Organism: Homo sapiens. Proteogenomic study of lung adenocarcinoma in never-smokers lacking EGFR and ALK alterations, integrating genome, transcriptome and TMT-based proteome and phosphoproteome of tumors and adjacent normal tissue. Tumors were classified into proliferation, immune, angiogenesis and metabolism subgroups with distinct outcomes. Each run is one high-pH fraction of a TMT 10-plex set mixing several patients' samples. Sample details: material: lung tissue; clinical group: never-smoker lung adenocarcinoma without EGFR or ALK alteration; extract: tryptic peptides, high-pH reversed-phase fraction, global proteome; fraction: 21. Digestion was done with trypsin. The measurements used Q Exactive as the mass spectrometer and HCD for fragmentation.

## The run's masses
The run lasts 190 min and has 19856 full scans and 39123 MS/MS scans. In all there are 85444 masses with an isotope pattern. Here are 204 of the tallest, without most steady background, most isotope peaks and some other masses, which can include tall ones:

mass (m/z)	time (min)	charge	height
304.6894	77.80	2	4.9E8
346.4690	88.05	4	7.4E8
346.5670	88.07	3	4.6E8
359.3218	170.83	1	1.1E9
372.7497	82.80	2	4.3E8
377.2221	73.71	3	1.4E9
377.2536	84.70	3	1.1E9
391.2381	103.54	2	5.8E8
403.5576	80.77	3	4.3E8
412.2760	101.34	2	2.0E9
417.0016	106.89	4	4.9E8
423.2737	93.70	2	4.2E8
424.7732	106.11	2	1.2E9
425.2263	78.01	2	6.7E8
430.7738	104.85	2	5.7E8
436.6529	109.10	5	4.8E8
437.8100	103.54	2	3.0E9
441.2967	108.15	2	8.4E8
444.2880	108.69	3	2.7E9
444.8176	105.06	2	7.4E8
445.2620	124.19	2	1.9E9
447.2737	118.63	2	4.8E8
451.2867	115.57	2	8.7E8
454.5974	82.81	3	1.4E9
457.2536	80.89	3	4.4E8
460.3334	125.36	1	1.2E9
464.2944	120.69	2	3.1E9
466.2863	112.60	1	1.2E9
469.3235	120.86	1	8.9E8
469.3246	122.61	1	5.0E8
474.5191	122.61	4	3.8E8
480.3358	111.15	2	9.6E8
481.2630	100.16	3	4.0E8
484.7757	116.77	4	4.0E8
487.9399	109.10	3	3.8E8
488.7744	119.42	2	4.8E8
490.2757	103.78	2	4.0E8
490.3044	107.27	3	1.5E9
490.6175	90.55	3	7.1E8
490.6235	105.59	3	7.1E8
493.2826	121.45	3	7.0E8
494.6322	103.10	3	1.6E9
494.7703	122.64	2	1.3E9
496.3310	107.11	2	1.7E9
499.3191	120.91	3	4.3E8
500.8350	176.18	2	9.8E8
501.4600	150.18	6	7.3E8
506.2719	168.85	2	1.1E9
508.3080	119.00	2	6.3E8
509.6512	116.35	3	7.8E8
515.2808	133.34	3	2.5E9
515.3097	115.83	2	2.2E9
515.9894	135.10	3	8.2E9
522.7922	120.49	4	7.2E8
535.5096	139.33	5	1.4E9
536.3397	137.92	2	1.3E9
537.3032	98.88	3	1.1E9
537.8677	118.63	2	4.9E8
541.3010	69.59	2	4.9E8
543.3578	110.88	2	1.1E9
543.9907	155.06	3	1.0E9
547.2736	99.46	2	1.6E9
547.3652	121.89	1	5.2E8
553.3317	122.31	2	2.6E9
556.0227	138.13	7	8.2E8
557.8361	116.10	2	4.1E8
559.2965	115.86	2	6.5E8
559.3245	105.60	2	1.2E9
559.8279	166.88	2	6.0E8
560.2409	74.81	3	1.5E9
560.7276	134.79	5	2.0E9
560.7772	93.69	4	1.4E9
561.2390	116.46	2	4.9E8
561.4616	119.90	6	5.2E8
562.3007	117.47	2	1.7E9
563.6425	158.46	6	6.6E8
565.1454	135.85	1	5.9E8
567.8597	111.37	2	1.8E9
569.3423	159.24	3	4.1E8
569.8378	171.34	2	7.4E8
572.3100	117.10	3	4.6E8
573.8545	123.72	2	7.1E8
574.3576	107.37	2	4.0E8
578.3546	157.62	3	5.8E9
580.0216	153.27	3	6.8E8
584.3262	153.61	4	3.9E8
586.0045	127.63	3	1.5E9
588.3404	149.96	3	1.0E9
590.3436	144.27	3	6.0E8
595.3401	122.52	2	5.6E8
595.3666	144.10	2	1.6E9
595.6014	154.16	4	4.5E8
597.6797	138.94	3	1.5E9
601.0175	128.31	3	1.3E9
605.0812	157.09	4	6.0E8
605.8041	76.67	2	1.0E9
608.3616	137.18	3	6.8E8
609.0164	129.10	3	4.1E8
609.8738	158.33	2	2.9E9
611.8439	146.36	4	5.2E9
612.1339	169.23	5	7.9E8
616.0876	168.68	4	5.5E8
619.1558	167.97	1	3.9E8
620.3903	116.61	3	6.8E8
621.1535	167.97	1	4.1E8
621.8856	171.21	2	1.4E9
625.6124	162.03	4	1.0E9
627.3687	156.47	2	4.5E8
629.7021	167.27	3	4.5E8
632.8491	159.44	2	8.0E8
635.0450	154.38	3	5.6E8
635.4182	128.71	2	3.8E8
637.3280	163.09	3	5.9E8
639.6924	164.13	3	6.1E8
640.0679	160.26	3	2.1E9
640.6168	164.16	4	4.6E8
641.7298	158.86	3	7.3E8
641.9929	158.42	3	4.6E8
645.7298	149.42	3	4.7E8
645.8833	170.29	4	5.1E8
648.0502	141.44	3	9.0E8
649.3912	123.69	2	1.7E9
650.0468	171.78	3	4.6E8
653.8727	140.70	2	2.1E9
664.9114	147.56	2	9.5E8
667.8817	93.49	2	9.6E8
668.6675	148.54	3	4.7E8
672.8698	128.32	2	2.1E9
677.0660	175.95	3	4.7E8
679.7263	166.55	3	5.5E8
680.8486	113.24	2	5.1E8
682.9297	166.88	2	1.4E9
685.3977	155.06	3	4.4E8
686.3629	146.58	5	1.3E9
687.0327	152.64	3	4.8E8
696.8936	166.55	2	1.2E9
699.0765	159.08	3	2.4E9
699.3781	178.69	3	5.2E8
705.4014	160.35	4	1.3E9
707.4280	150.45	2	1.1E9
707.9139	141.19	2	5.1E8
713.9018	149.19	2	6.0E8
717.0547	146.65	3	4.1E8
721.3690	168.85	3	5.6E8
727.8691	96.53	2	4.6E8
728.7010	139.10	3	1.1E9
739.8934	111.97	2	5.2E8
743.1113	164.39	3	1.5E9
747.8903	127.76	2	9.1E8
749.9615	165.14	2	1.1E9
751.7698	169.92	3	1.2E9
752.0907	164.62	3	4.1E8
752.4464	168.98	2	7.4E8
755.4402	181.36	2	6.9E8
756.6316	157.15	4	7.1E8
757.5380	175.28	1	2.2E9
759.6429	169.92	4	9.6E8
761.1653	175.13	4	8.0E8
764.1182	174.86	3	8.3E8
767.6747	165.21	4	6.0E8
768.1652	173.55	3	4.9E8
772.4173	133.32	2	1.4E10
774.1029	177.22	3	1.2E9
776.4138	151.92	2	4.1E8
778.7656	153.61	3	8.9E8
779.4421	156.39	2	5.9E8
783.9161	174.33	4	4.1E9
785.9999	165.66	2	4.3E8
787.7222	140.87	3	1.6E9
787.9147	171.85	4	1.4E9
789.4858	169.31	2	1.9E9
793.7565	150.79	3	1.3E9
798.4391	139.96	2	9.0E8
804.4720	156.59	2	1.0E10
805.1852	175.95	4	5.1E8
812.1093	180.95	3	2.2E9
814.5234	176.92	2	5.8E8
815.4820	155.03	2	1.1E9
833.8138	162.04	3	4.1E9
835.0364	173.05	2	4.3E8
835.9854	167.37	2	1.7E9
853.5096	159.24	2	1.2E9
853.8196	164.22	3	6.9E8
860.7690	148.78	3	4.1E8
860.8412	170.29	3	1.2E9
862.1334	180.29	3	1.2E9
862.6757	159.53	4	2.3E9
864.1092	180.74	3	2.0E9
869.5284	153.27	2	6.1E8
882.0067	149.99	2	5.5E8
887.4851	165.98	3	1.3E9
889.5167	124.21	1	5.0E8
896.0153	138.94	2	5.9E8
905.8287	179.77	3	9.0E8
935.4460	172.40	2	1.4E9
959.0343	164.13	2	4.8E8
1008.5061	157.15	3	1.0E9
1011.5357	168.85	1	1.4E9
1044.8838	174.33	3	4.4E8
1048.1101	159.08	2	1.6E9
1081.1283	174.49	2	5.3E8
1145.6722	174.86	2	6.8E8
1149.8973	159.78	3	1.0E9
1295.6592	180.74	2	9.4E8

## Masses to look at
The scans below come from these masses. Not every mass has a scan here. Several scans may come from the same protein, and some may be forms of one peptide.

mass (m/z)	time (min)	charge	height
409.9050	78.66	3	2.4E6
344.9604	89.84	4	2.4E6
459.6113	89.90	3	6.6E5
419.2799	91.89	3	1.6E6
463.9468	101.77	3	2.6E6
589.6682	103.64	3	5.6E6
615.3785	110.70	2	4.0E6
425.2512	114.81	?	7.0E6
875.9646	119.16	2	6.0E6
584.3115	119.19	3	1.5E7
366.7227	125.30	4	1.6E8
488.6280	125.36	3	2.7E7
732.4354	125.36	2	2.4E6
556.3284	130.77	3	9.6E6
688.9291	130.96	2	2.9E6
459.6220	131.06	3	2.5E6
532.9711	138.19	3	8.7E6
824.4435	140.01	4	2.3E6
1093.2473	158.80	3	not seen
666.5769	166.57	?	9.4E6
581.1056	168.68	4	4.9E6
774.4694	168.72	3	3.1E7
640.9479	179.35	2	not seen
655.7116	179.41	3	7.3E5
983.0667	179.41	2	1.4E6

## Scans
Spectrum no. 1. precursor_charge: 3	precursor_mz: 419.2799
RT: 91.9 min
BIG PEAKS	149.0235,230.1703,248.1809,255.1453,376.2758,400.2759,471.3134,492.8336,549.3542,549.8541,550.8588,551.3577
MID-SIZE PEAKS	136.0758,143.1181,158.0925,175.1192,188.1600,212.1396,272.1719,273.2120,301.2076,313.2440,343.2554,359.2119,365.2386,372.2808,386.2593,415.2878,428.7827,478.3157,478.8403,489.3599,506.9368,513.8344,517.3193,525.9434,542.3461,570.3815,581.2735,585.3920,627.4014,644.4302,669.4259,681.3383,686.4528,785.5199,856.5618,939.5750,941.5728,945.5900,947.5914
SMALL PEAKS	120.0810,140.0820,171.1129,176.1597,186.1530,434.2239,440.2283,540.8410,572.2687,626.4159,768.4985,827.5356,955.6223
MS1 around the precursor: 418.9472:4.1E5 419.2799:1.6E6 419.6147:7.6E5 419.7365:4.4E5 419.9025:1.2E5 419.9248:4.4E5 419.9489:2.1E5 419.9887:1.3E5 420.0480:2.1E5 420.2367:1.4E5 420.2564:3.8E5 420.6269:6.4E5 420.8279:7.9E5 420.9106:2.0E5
Hits: {"(tmt)-AVAVGK(tmt)PR": "high"}
Matched peaks:
mz,ion
230.1703,intact tag
492.8336,b6++
471.3134,b3
400.2759,b2
255.1453,y2-NH3
301.2076,b1
175.1192,y1
272.1719,y2
478.3157,y7++
428.7827,y6++
273.2120,a1
856.5618,y6
570.3815,b4
669.4259,y4-NH3
158.0925,y1-NH3
686.4528,y4
785.5199,y5
372.2808,a2
627.4014,b5
585.3920,int AVGK(tmt)
768.4985,y5-NH3
955.6223,y7

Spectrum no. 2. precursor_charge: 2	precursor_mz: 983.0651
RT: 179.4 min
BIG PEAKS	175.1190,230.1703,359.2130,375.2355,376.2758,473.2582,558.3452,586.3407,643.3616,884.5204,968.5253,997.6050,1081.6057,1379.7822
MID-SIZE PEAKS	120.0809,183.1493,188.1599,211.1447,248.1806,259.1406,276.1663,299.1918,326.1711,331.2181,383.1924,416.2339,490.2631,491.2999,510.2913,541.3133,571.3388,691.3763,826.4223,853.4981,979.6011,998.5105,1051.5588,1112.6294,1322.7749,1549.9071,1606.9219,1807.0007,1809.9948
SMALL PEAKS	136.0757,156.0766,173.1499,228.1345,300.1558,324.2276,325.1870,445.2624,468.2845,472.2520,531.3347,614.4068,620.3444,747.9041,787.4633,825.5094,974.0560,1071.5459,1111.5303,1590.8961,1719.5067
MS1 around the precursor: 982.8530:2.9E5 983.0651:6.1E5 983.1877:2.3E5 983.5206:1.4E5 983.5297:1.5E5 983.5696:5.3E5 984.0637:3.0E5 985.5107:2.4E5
Hits: {"(tmt)-EGGLGPLN(deam)IPLLADVTR": "high"}
Matched peaks:
mz,ion
968.5253,b8
997.6050,y9
230.1703,intact tag
375.2355,y3
586.3407,b4
359.2130,b1
175.1190,y1
473.2582,b3
558.3452,a4
1081.6057,b9
643.3616,b5
884.5204,y8
1379.7822,y13
211.1447,int PL
183.1493,int PL-CO
1322.7749,y12
1606.9219,y16
331.2181,a1
1112.6294,y10
510.2913,int PLLAD
416.2339,b2
383.1924,int GPLN(deam)
276.1663,y2
853.4981,b7
326.1711,int PLN(deam)
259.1406,y2-NH3
979.6011,y9-H2O
1549.9071,y15
490.2631,y4
228.1345,int GGL
825.5094,a7
974.0560,p-H2O++
1590.8961,b14
445.2624,a3
325.1870,int GLGP
324.2276,int IPL
472.2520,y4-H2O
787.4633,y7
300.1558,int LAD

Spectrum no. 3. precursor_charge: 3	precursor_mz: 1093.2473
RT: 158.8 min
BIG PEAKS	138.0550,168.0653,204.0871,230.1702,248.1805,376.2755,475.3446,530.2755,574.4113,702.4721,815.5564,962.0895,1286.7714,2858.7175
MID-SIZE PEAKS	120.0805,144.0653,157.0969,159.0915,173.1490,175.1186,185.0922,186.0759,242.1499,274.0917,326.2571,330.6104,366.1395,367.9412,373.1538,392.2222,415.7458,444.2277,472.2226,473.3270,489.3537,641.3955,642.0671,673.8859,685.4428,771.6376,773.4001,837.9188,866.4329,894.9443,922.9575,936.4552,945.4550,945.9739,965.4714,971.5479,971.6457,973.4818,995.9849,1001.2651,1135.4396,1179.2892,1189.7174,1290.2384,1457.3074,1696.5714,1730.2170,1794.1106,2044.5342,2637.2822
Hits: {"(tmt)-GGADRIELC(cam)SGLSEGGTTPSMGVLQVVK(tmt) with an M+1 precursor": "high"}
Matched peaks:
mz,ion
230.1702,intact tag
376.2755,y1
475.3446,y2
702.4721,y4
1286.7714,y10
815.5564,y5
574.4113,y3
530.2755,b4
971.6457,y7
837.9188,b14++
995.9849,b18++
773.4001,b13++
894.9443,b16++
1189.7174,y9
685.4428,y4-NH3
936.4552,b17-H2O++
866.4329,b15++
373.1538,int PSMG
472.2226,int PSMGV

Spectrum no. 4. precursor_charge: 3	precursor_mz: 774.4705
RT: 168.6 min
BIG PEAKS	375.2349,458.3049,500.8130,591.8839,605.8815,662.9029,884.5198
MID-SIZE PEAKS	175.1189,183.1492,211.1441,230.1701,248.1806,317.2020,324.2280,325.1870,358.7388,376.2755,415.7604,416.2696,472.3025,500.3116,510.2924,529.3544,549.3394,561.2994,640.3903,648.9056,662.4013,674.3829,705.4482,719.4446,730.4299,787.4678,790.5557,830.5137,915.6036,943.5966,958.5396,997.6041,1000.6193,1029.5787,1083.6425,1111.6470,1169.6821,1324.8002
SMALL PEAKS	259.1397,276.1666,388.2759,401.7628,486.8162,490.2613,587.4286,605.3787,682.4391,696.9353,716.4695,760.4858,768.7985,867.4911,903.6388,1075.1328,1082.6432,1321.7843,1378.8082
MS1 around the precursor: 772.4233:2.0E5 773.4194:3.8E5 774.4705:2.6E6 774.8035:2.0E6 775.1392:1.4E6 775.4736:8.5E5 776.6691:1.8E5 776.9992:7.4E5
Against scan 2, the neutral mass is about 356.27 Da heavier. Shared peaks include that scan's y1, y2, y3, y4, y7, y8 and y9. Shifted by that mass: scan 2's b8 to 1324.8002 (b9 here).
Hits: {"(tmt)-K(tmt)EGGLGPLNIPLLADVTR": "high"}
Matched peaks:
mz,ion
884.5198,y8
662.9029,b9++
500.8130,b6++
605.8815,b8++
375.2349,y3
230.1701,intact tag
549.3394,b7++
1000.6193,b6
674.3829,y6
472.3025,b5++
183.1492,int PL-CO
175.1189,y1
719.4446,b10++
1111.6470,y10
415.7604,b4++
211.1441,int PL
787.4678,y7
1324.8002,b9
325.1870,int PLN
915.6036,a5
943.5966,b5
561.2994,y5
510.2924,int PLLAD
358.7388,b2++
997.6041,y9
830.5137,b4
324.2280,int IPL
1378.8082,y13
1321.7843,y12
490.2613,y4
867.4911,y8-NH3
587.4286,b1
276.1666,y2
716.4695,b2
259.1397,y2-NH3
768.7985,p-NH3+++

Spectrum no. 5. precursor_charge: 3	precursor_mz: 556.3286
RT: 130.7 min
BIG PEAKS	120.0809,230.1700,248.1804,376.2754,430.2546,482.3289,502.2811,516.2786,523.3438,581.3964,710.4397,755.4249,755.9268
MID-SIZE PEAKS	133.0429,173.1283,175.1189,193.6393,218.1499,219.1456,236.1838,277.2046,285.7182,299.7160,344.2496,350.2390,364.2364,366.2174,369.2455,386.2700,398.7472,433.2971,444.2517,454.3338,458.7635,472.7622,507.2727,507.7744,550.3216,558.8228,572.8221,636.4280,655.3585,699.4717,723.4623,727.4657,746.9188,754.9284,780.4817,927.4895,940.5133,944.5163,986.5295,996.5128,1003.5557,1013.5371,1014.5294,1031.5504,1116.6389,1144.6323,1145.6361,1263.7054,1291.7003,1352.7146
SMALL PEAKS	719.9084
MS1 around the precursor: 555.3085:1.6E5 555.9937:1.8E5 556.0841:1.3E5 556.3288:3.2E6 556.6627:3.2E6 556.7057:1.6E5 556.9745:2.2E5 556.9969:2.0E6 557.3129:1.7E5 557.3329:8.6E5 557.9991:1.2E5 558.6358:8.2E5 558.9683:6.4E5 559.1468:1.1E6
Hits: {"(tmt)-RLVEC(cam)GSLFK(tmt)": "high"}
Matched peaks:
mz,ion
523.3438,y2
376.2754,y1
230.1700,intact tag
516.2786,b7++
581.3964,b3-NH3
710.4397,b4-NH3
482.3289,b2-NH3
120.0809,immonium F
636.4280,y3
364.2364,b4++
1116.6389,a8
472.7622,b6++
1031.5504,b7
780.4817,y5
1003.5557,a7
133.0429,immonium C(cam)
444.2517,b5++
507.7744,b7-H2O++ isotope
1014.5294,b7-NH3
193.6393,b1++
723.4623,y4
727.4657,b4
1263.7054,y9-H2O
940.5133,y6
572.8221,b8++
507.2727,b7-H2O++
927.4895,b6-NH3
1013.5371,b7-H2O
1145.6361,b8 isotope
550.3216,p-H2O+++
1144.6323,b8
386.2700,b1
1291.7003,b9
299.7160,b3++
944.5163,b6
699.4717,a4

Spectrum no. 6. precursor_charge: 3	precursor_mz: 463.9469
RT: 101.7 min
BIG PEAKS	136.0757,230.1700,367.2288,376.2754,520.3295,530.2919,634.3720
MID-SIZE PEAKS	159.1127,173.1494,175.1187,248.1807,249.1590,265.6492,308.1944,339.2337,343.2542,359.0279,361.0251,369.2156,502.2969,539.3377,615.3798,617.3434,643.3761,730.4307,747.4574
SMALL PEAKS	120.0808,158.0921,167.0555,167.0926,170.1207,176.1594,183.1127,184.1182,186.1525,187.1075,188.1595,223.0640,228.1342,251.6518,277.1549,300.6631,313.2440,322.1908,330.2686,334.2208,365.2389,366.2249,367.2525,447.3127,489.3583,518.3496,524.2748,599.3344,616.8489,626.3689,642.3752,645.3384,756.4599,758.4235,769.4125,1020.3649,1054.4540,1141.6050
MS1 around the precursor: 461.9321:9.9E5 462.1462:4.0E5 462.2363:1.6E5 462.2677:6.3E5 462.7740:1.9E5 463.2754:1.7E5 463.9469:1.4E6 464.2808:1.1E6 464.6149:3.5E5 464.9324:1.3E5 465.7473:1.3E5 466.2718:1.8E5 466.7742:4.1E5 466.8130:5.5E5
Hits: {"(tmt)-HYILNGSK(tmt)": "high"}
Matched peaks:
mz,ion
367.2288,b1
530.2919,b2
230.1700,intact tag
136.0757,immonium Y
376.2754,y1
520.3295,y3
634.3720,y4
643.3761,b3
339.2337,a1
617.3434,y4-NH3
502.2969,a2
730.4307,y5-NH3
747.4574,y5
265.6492,b2++
615.3798,a3
249.1590,int YI-CO
184.1182,b1++
756.4599,b4
228.1342,int LN
322.1908,b3++
277.1549,int YI

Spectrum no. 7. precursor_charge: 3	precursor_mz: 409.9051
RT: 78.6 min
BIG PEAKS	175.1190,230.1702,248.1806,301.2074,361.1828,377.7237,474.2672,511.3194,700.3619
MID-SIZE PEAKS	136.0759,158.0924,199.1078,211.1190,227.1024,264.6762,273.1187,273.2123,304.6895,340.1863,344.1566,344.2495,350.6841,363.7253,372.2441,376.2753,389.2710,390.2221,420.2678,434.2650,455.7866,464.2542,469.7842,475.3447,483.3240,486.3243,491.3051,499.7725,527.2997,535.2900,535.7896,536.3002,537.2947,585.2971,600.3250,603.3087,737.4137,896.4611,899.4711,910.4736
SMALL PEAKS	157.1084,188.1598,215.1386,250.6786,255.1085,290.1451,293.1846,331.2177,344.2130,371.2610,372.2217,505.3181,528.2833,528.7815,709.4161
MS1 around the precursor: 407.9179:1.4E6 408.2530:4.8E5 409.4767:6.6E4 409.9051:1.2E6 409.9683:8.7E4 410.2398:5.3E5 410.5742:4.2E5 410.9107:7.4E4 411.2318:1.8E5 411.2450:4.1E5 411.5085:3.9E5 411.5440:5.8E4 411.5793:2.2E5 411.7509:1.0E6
Hits: {"(tmt)-AARPEIADR": "high"}
Matched peaks:
mz,ion
175.1190,y1
700.3619,y6
230.1702,intact tag
511.3194,b3-NH3
474.2672,y4
377.7237,b5++
301.2074,b1
361.1828,y3
527.2997,b8++
158.0924,y1-NH3
227.1024,int PE
372.2441,b2
264.6762,b3++
603.3087,y5
737.4137,b5-NH3
585.2971,y5-H2O
469.7842,b7++
304.6895,b4-NH3++
434.2650,b6++
273.2123,a1
464.2542,y8++
199.1078,int PE-CO
340.1863,int PEI
273.1187,y2-NH3
344.1566,y3-NH3
350.6841,y6++
344.2495,a2
910.4736,y8-NH3
290.1451,y2
157.1084,y1-H2O

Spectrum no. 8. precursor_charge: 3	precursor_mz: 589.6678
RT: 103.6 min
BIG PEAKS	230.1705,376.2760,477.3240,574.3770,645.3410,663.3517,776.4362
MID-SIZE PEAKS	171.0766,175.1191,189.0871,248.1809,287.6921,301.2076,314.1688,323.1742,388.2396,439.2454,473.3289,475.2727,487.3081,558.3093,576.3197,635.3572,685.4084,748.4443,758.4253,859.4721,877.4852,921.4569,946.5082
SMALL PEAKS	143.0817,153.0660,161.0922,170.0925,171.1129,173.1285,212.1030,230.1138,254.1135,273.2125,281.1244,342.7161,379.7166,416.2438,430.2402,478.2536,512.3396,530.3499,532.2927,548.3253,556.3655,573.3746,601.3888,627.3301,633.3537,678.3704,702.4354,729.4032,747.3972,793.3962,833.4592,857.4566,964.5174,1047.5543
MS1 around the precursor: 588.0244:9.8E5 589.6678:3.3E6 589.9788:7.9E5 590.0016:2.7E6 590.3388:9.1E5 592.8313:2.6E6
Hits: {"(tmt)-ASSTSLTSTQPTK(tmt)": "high"}
Matched peaks:
mz,ion
574.3770,y3
663.3517,b5
376.2760,y1
776.4362,b6
645.3410,b5-H2O
230.1705,intact tag
477.3240,y2
576.3197,b4
171.0766,int ST-H2O
877.4852,b7
685.4084,y4-NH3
558.3093,b4-H2O
635.3572,a5
748.4443,a6
758.4253,b6-H2O
475.2727,b3
287.6921,y3++
388.2396,b2
301.2076,b1
946.5082,b8-H2O
859.4721,b7-H2O
189.0871,int ST
548.3253,a4
342.7161,y4-H2O++
230.1138,int TQ
556.3655,y3-H2O
1047.5543,b9-H2O
212.1030,int TQ-H2O
161.0922,int ST-CO
273.2125,a1
964.5174,b8
702.4354,y4

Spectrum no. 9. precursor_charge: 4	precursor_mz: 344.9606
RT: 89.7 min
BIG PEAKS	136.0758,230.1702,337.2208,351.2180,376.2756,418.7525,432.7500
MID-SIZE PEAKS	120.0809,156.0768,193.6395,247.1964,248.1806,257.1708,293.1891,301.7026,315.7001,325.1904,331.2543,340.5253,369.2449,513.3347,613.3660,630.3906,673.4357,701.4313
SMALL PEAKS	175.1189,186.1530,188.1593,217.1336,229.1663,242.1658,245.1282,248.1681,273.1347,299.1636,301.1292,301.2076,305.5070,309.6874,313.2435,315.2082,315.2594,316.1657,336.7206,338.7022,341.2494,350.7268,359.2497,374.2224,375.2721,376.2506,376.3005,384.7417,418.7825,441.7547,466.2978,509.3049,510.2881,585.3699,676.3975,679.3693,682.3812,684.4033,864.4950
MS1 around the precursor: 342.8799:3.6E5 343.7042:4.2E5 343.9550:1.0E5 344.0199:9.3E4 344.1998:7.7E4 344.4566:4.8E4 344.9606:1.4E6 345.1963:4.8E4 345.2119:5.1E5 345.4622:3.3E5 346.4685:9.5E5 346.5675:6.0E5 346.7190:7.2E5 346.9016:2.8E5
Hits: {"(tmt)-RPFAYHK(tmt)": "high"}
Matched peaks:
mz,ion
376.2756,y1
230.1702,intact tag
136.0758,immonium Y
432.7500,b5++
351.2180,b4++
257.1708,y2++
513.3347,y2
315.7001,b3++
701.4313,b4
613.3660,b3-NH3
630.3906,b3
193.6395,b1++
120.0809,immonium F
673.4357,a4
217.1336,int PF-CO
684.4033,b4-NH3
245.1282,int PF
316.1657,int PFA
359.2497,y1-NH3
273.1347,int YH-CO
338.7022,y3++
301.1292,int YH
242.1658,b2++
466.2978,b2-NH3
676.3975,y3
864.4950,b5
374.2224,y4++

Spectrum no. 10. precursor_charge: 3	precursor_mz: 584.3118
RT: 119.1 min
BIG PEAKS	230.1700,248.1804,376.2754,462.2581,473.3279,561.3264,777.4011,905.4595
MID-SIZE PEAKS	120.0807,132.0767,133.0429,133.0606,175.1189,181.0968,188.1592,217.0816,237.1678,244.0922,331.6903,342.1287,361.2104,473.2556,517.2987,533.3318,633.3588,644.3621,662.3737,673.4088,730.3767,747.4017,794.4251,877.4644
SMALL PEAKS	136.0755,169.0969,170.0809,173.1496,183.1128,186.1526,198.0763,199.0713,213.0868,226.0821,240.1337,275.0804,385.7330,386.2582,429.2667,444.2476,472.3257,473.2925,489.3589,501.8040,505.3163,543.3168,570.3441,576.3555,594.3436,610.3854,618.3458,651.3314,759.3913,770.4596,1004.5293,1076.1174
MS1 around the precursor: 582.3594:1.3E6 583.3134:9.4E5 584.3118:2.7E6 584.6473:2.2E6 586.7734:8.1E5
Hits: {"(tmt)-MTVTDQVNC(cam)PK(tmt)": "high"}
Matched peaks:
mz,ion
473.3279,y2
230.1700,intact tag
376.2754,y1
777.4011,b5
561.3264,b3
462.2581,b2
905.4595,b6
662.3737,b4
747.4017,y4
361.2104,b1
730.3767,y4-NH3
633.3588,y3
217.0816,int TD
237.1678,y2++
644.3621,b4-H2O
877.4644,a6
133.0429,immonium C(cam)
533.3318,a3
244.0922,int DQ
444.2476,b2-H2O
275.0804,int NC(cam)
199.0713,int TD-H2O
543.3168,b3-H2O
759.3913,b5-H2O
1004.5293,b7

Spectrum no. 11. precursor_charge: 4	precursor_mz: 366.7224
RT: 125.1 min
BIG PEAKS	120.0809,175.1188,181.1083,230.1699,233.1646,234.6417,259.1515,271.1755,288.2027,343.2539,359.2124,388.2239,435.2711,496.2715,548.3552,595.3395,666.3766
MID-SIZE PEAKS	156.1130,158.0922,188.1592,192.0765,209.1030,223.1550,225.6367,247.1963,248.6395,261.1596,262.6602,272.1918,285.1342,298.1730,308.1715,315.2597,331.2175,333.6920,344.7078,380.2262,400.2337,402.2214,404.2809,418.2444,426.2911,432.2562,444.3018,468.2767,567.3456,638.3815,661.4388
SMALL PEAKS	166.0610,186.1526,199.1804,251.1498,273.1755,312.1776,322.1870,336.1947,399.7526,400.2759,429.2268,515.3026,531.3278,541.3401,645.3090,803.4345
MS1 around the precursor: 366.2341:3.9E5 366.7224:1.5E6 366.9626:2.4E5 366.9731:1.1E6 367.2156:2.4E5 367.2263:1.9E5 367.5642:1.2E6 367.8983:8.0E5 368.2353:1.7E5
Hits: {"(tmt)-EHVAHLLFLR": "high"}
Matched peaks:
mz,ion
666.3766,b4
496.2715,b2
435.2711,y3
230.1699,intact tag
120.0809,immonium F
175.1188,y1
595.3395,b3
359.2124,b1
548.3552,y4
233.1646,int LF-CO
181.1083,int AH-CO
288.2027,y2
271.1755,y2-NH3
402.2214,b5++
661.4388,y5
567.3456,a3
468.2767,a2
158.0922,y1-NH3
298.1730,b3++
261.1596,int LF
209.1030,int AH
418.2444,y3-NH3
333.6920,b4++
248.6395,b2++
223.1550,int HL-CO
308.1715,int HVA
638.3815,a4
515.3026,b7++
251.1498,int HL
531.3278,y4-NH3
399.7526,y6++
803.4345,b5
322.1870,int AHL

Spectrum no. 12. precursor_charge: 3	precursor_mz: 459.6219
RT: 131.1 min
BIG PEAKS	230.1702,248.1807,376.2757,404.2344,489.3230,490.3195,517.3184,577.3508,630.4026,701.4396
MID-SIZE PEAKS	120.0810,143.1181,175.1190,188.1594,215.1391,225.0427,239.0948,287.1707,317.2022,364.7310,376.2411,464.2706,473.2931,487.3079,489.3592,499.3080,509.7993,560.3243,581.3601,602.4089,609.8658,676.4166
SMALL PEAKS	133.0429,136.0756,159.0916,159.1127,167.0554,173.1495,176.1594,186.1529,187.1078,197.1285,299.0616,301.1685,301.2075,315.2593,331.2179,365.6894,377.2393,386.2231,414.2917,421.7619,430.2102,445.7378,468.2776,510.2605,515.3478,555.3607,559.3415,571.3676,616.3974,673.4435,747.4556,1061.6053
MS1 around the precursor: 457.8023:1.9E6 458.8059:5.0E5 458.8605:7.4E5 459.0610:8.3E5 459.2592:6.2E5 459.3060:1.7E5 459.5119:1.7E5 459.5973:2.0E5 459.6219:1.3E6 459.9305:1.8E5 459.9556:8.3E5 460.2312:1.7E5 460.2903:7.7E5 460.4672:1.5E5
Hits: {"(tmt)-SSLLAVSNK(tmt)": "high"}
Matched peaks:
mz,ion
517.3184,b3
630.4026,b4
230.1702,intact tag
577.3508,y3
376.2757,y1
701.4396,b5
404.2344,b2
490.3195,y2
489.3230,a3
676.4166,y4
602.4089,a4
473.2931,y2-NH3
499.3080,b3-H2O
376.2411,a2
317.2022,b1
560.3243,y3-NH3
673.4435,a5
747.4556,y5
187.1078,int VS
386.2231,b2-H2O
559.3415,y3-H2O
159.1127,int VS-CO

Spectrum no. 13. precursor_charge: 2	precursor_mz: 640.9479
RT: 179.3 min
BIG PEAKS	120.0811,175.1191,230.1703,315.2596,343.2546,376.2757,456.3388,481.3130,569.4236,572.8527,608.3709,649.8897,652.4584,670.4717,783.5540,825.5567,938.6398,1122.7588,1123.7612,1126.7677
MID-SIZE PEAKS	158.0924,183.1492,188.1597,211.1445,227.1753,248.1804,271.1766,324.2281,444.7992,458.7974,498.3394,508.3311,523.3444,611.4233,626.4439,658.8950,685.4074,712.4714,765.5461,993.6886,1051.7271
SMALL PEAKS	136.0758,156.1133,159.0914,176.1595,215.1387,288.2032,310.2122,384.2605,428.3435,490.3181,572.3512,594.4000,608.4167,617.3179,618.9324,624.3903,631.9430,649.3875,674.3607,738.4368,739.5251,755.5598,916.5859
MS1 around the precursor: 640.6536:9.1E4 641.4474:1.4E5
Hits: {"(tmt)-LLLTLPLLR": "high"}
Matched peaks:
mz,ion
230.1703,intact tag
175.1191,y1
670.4717,b4
343.2546,b1
783.5540,b5
938.6398,y8
456.3388,b2
315.2596,a1
569.4236,b3
481.3130,y4-NH3
825.5567,y7
652.4584,b4-H2O
498.3394,y4
765.5461,b5-H2O
211.1445,int LP
271.1766,y2-NH3
712.4714,y6
183.1492,int LP-CO
993.6886,b7
324.2281,int LPL
158.0924,y1-NH3
227.1753,int LL
611.4233,y5
755.5598,a5
631.9430,p-H2O++
428.3435,a2
384.2605,y3-NH3
215.1387,int LT
594.4000,y5-NH3
288.2032,y2

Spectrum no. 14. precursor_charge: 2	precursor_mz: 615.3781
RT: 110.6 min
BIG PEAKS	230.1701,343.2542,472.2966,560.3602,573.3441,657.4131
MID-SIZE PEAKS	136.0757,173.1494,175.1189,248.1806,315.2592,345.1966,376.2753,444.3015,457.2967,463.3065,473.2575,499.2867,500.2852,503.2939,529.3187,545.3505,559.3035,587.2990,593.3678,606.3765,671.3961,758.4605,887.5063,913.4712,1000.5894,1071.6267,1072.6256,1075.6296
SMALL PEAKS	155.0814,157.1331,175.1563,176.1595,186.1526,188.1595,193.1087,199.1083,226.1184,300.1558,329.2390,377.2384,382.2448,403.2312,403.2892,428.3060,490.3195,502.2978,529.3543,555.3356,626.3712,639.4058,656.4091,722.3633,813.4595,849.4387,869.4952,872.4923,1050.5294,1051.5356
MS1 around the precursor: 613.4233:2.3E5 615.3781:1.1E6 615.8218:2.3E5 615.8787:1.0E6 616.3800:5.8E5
Hits: {"(tmt)-LETPPSK(tmt)": "high"}
Matched peaks:
mz,ion
230.1701,intact tag
657.4131,y4
472.2966,b2
560.3602,y3
573.3441,b3
343.2542,b1
315.2592,a1
376.2753,y1
758.4605,y5
545.3505,a3
444.3015,a2
463.3065,y2
887.5063,y6
606.3765,p-H2O++
555.3356,b3-H2O
869.4952,y6-H2O
639.4058,y4-H2O
199.1083,int TP

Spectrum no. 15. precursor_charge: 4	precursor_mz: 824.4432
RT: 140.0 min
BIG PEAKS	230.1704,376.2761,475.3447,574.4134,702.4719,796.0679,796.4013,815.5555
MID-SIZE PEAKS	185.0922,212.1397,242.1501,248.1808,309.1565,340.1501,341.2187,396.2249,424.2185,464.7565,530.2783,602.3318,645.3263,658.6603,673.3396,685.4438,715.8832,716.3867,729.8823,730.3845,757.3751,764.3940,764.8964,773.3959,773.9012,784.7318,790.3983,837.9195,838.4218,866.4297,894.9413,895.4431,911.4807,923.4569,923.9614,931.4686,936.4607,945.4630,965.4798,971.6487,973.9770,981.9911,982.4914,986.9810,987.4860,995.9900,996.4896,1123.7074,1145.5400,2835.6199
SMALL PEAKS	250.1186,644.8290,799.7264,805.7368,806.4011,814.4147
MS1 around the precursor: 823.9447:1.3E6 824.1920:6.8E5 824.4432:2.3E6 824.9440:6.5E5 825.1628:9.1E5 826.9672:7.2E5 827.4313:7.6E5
Hits: {"(tmt)-GGADRIELC(cam)SGLSEGGTTPSM(ox)GVLQVVK(tmt) with an M+2 precursor": "fairly high", "(tmt)-GGADRIELC(cam)SGLSEGGTTP(ox)SMGVLQVVK(tmt) with an M+2 precursor": "very low"}
Matched peaks, assuming the first:
mz,ion
815.5555,y5
475.3447,y2
376.2761,y1
574.4134,y3
702.4719,y4
230.1704,intact tag
730.3845,b12++ isotope
838.4218,b14++ isotope
996.4896,b18++ isotope
895.4431,b16++ isotope
729.8823,b12++
837.9195,b14++
773.9012,b13++ isotope
773.3959,b13++
894.9413,b16++
995.9900,b18++
673.3396,b11++
987.4860,b18-H2O++ isotope
866.4297,b15++
530.2783,b4
945.4630,b17++
685.4438,y4-NH3
936.4607,b17-H2O++
986.9810,b18-H2O++
185.0922,int PS
464.7565,b7++
242.1501,int LQ
645.3263,b10++ isotope
971.6487,y7
764.8964,b13-H2O++ isotope
911.4807,b7-NH3
341.2187,int VLQ
764.3940,b13-H2O++
644.8290,b10++

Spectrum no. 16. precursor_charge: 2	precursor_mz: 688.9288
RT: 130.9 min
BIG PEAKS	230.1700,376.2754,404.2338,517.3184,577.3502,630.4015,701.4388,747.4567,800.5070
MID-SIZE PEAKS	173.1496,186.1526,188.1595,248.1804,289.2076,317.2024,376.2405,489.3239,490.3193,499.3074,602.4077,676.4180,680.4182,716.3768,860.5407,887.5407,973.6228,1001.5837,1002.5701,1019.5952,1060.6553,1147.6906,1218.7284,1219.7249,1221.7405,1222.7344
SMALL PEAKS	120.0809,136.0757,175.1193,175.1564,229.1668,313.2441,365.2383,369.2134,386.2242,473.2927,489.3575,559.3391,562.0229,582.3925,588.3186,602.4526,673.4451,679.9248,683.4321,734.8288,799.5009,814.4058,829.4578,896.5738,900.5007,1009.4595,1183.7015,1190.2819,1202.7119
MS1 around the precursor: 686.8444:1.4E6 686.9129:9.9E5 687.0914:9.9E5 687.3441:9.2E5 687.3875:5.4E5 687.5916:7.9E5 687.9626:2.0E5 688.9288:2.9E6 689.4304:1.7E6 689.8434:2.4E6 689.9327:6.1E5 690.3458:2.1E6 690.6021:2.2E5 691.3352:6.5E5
The same neutral mass as scan 12, in a different charge state and at about the same time. Recurring here: that scan's b3, b4, b5, y1, y2, y3, y4 and y5.
Hits: {"(tmt)-SSLLAVSNK(tmt)": "high"}
Matched peaks:
mz,ion
230.1700,intact tag
701.4388,b5
517.3184,b3
630.4015,b4
577.3502,y3
747.4567,y5
404.2338,b2
376.2754,y1
800.5070,b6
860.5407,y6
489.3239,a3
676.4180,y4
317.2024,b1
490.3193,y2
887.5407,b7
376.2405,a2
289.2076,a1
602.4077,a4
680.4182,p-NH3++
973.6228,y7
499.3074,b3-H2O
1060.6553,y8
1001.5837,b8
673.4451,a5
679.9248,p-H2O++
559.3391,y3-H2O
473.2927,y2-NH3
386.2242,b2-H2O
683.4321,b5-H2O

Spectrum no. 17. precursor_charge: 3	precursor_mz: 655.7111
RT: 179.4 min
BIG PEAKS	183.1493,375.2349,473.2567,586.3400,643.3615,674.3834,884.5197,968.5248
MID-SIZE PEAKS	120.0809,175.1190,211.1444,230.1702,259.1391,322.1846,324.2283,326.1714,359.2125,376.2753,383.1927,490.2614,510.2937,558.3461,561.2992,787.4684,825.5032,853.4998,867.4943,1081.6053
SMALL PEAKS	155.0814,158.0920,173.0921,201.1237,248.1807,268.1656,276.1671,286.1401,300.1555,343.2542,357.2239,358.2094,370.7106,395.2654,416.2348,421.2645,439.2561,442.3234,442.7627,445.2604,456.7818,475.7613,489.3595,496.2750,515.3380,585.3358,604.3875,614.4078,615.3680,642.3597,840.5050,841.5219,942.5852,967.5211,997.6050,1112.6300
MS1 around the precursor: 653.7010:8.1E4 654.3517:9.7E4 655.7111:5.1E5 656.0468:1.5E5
The same neutral mass as scan 2, at another charge and at about the same time. Shared peaks include that scan's y1, y2, y3, y4, y7, y8, y9 and y10.
Hits: {"(tmt)-EGGLGPLN(deam)IPLLADVTR": "high"}
Matched peaks:
mz,ion
884.5197,y8
643.3615,b5
968.5248,b8
586.3400,b4
674.3834,y6
183.1493,int PL-CO
375.2349,y3
473.2567,b3
211.1444,int PL
326.1714,int PLN(deam)
561.2992,y5
558.3461,a4
787.4684,y7
230.1702,intact tag
383.1927,int GPLN(deam)
175.1190,y1
853.4998,b7
324.2283,int IPL
490.2614,y4
359.2125,b1
510.2937,int PLLAD
259.1391,y2-NH3
867.4943,y8-NH3
1081.6053,b9
825.5032,a7
300.1555,int LAD
1112.6300,y10
442.7627,y8++
276.1671,y2
201.1237,int VT
997.6050,y9
395.2654,int PLLA
155.0814,int GP
416.2348,b2
445.2604,a3
268.1656,int LGP
158.0920,y1-NH3
439.2561,int PLN(deam)I
286.1401,int ADV
615.3680,a5
357.2239,y3-H2O
358.2094,y3-NH3

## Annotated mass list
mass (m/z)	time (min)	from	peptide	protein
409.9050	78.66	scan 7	(tmt)-AARPEIADR	TOE1
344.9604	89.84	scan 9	(tmt)-RPFAYHK(tmt)	NUP214
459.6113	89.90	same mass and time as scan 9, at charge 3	(tmt)-RPFAYHK(tmt)	NUP214
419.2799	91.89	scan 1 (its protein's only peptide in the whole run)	(tmt)-AVAVGK(tmt)PR	PGAM5 (rests on one peptide)
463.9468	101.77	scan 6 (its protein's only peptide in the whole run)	(tmt)-HYILNGSK(tmt)	ACAD9 (or a close relative) (rests on one peptide)
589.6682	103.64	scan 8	(tmt)-ASSTSLTSTQPTK(tmt)	NUP214
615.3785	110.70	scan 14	(tmt)-LETPPSK(tmt)	NUP214
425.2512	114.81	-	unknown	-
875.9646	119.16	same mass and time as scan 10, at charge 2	(tmt)-MTVTDQVNC(cam)PK(tmt)	APOD
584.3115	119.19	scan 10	(tmt)-MTVTDQVNC(cam)PK(tmt)	APOD
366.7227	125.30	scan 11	(tmt)-EHVAHLLFLR	ORM2
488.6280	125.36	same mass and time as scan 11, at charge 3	(tmt)-EHVAHLLFLR	ORM2
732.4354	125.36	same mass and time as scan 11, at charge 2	(tmt)-EHVAHLLFLR	ORM2
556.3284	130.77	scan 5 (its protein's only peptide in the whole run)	(tmt)-RLVEC(cam)GSLFK(tmt)	PLXNB2 (rests on one peptide)
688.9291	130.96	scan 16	(tmt)-SSLLAVSNK(tmt)	NUP214
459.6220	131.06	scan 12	(tmt)-SSLLAVSNK(tmt)	NUP214
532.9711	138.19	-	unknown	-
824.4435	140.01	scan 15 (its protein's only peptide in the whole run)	(tmt)-GGADRIELC(cam)SGLSEGGTTPSM(ox)GVLQVVK(tmt) with an M+2 precursor (site uncertain)	CUTC (rests on one peptide)
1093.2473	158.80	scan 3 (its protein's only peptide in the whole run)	(tmt)-GGADRIELC(cam)SGLSEGGTTPSMGVLQVVK(tmt) with an M+1 precursor	CUTC (rests on one peptide)
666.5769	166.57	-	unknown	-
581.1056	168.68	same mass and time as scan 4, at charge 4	(tmt)-K(tmt)EGGLGPLNIPLLADVTR	PRDX2
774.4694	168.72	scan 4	(tmt)-K(tmt)EGGLGPLNIPLLADVTR	PRDX2
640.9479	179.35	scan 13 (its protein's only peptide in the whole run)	(tmt)-LLLTLPLLR	ESRRA (or a close relative) (rests on one peptide)
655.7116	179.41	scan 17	(tmt)-EGGLGPLN(deam)IPLLADVTR	PRDX2
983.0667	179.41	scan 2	(tmt)-EGGLGPLN(deam)IPLLADVTR	PRDX2

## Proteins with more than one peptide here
- Scans 2, 4 and 17: 2 peptides of Peroxiredoxin-2 (PRDX2, P32119). These scans cover residues 92-109 of its 198 residues.
- Scans 8, 9, 12, 14 and 16: 4 peptides of Nuclear pore complex protein Nup214 (NUP214, P35658). These scans cover residues 39-47, 137-143, 1310-1316 and 1352-1364 of its 2090 residues.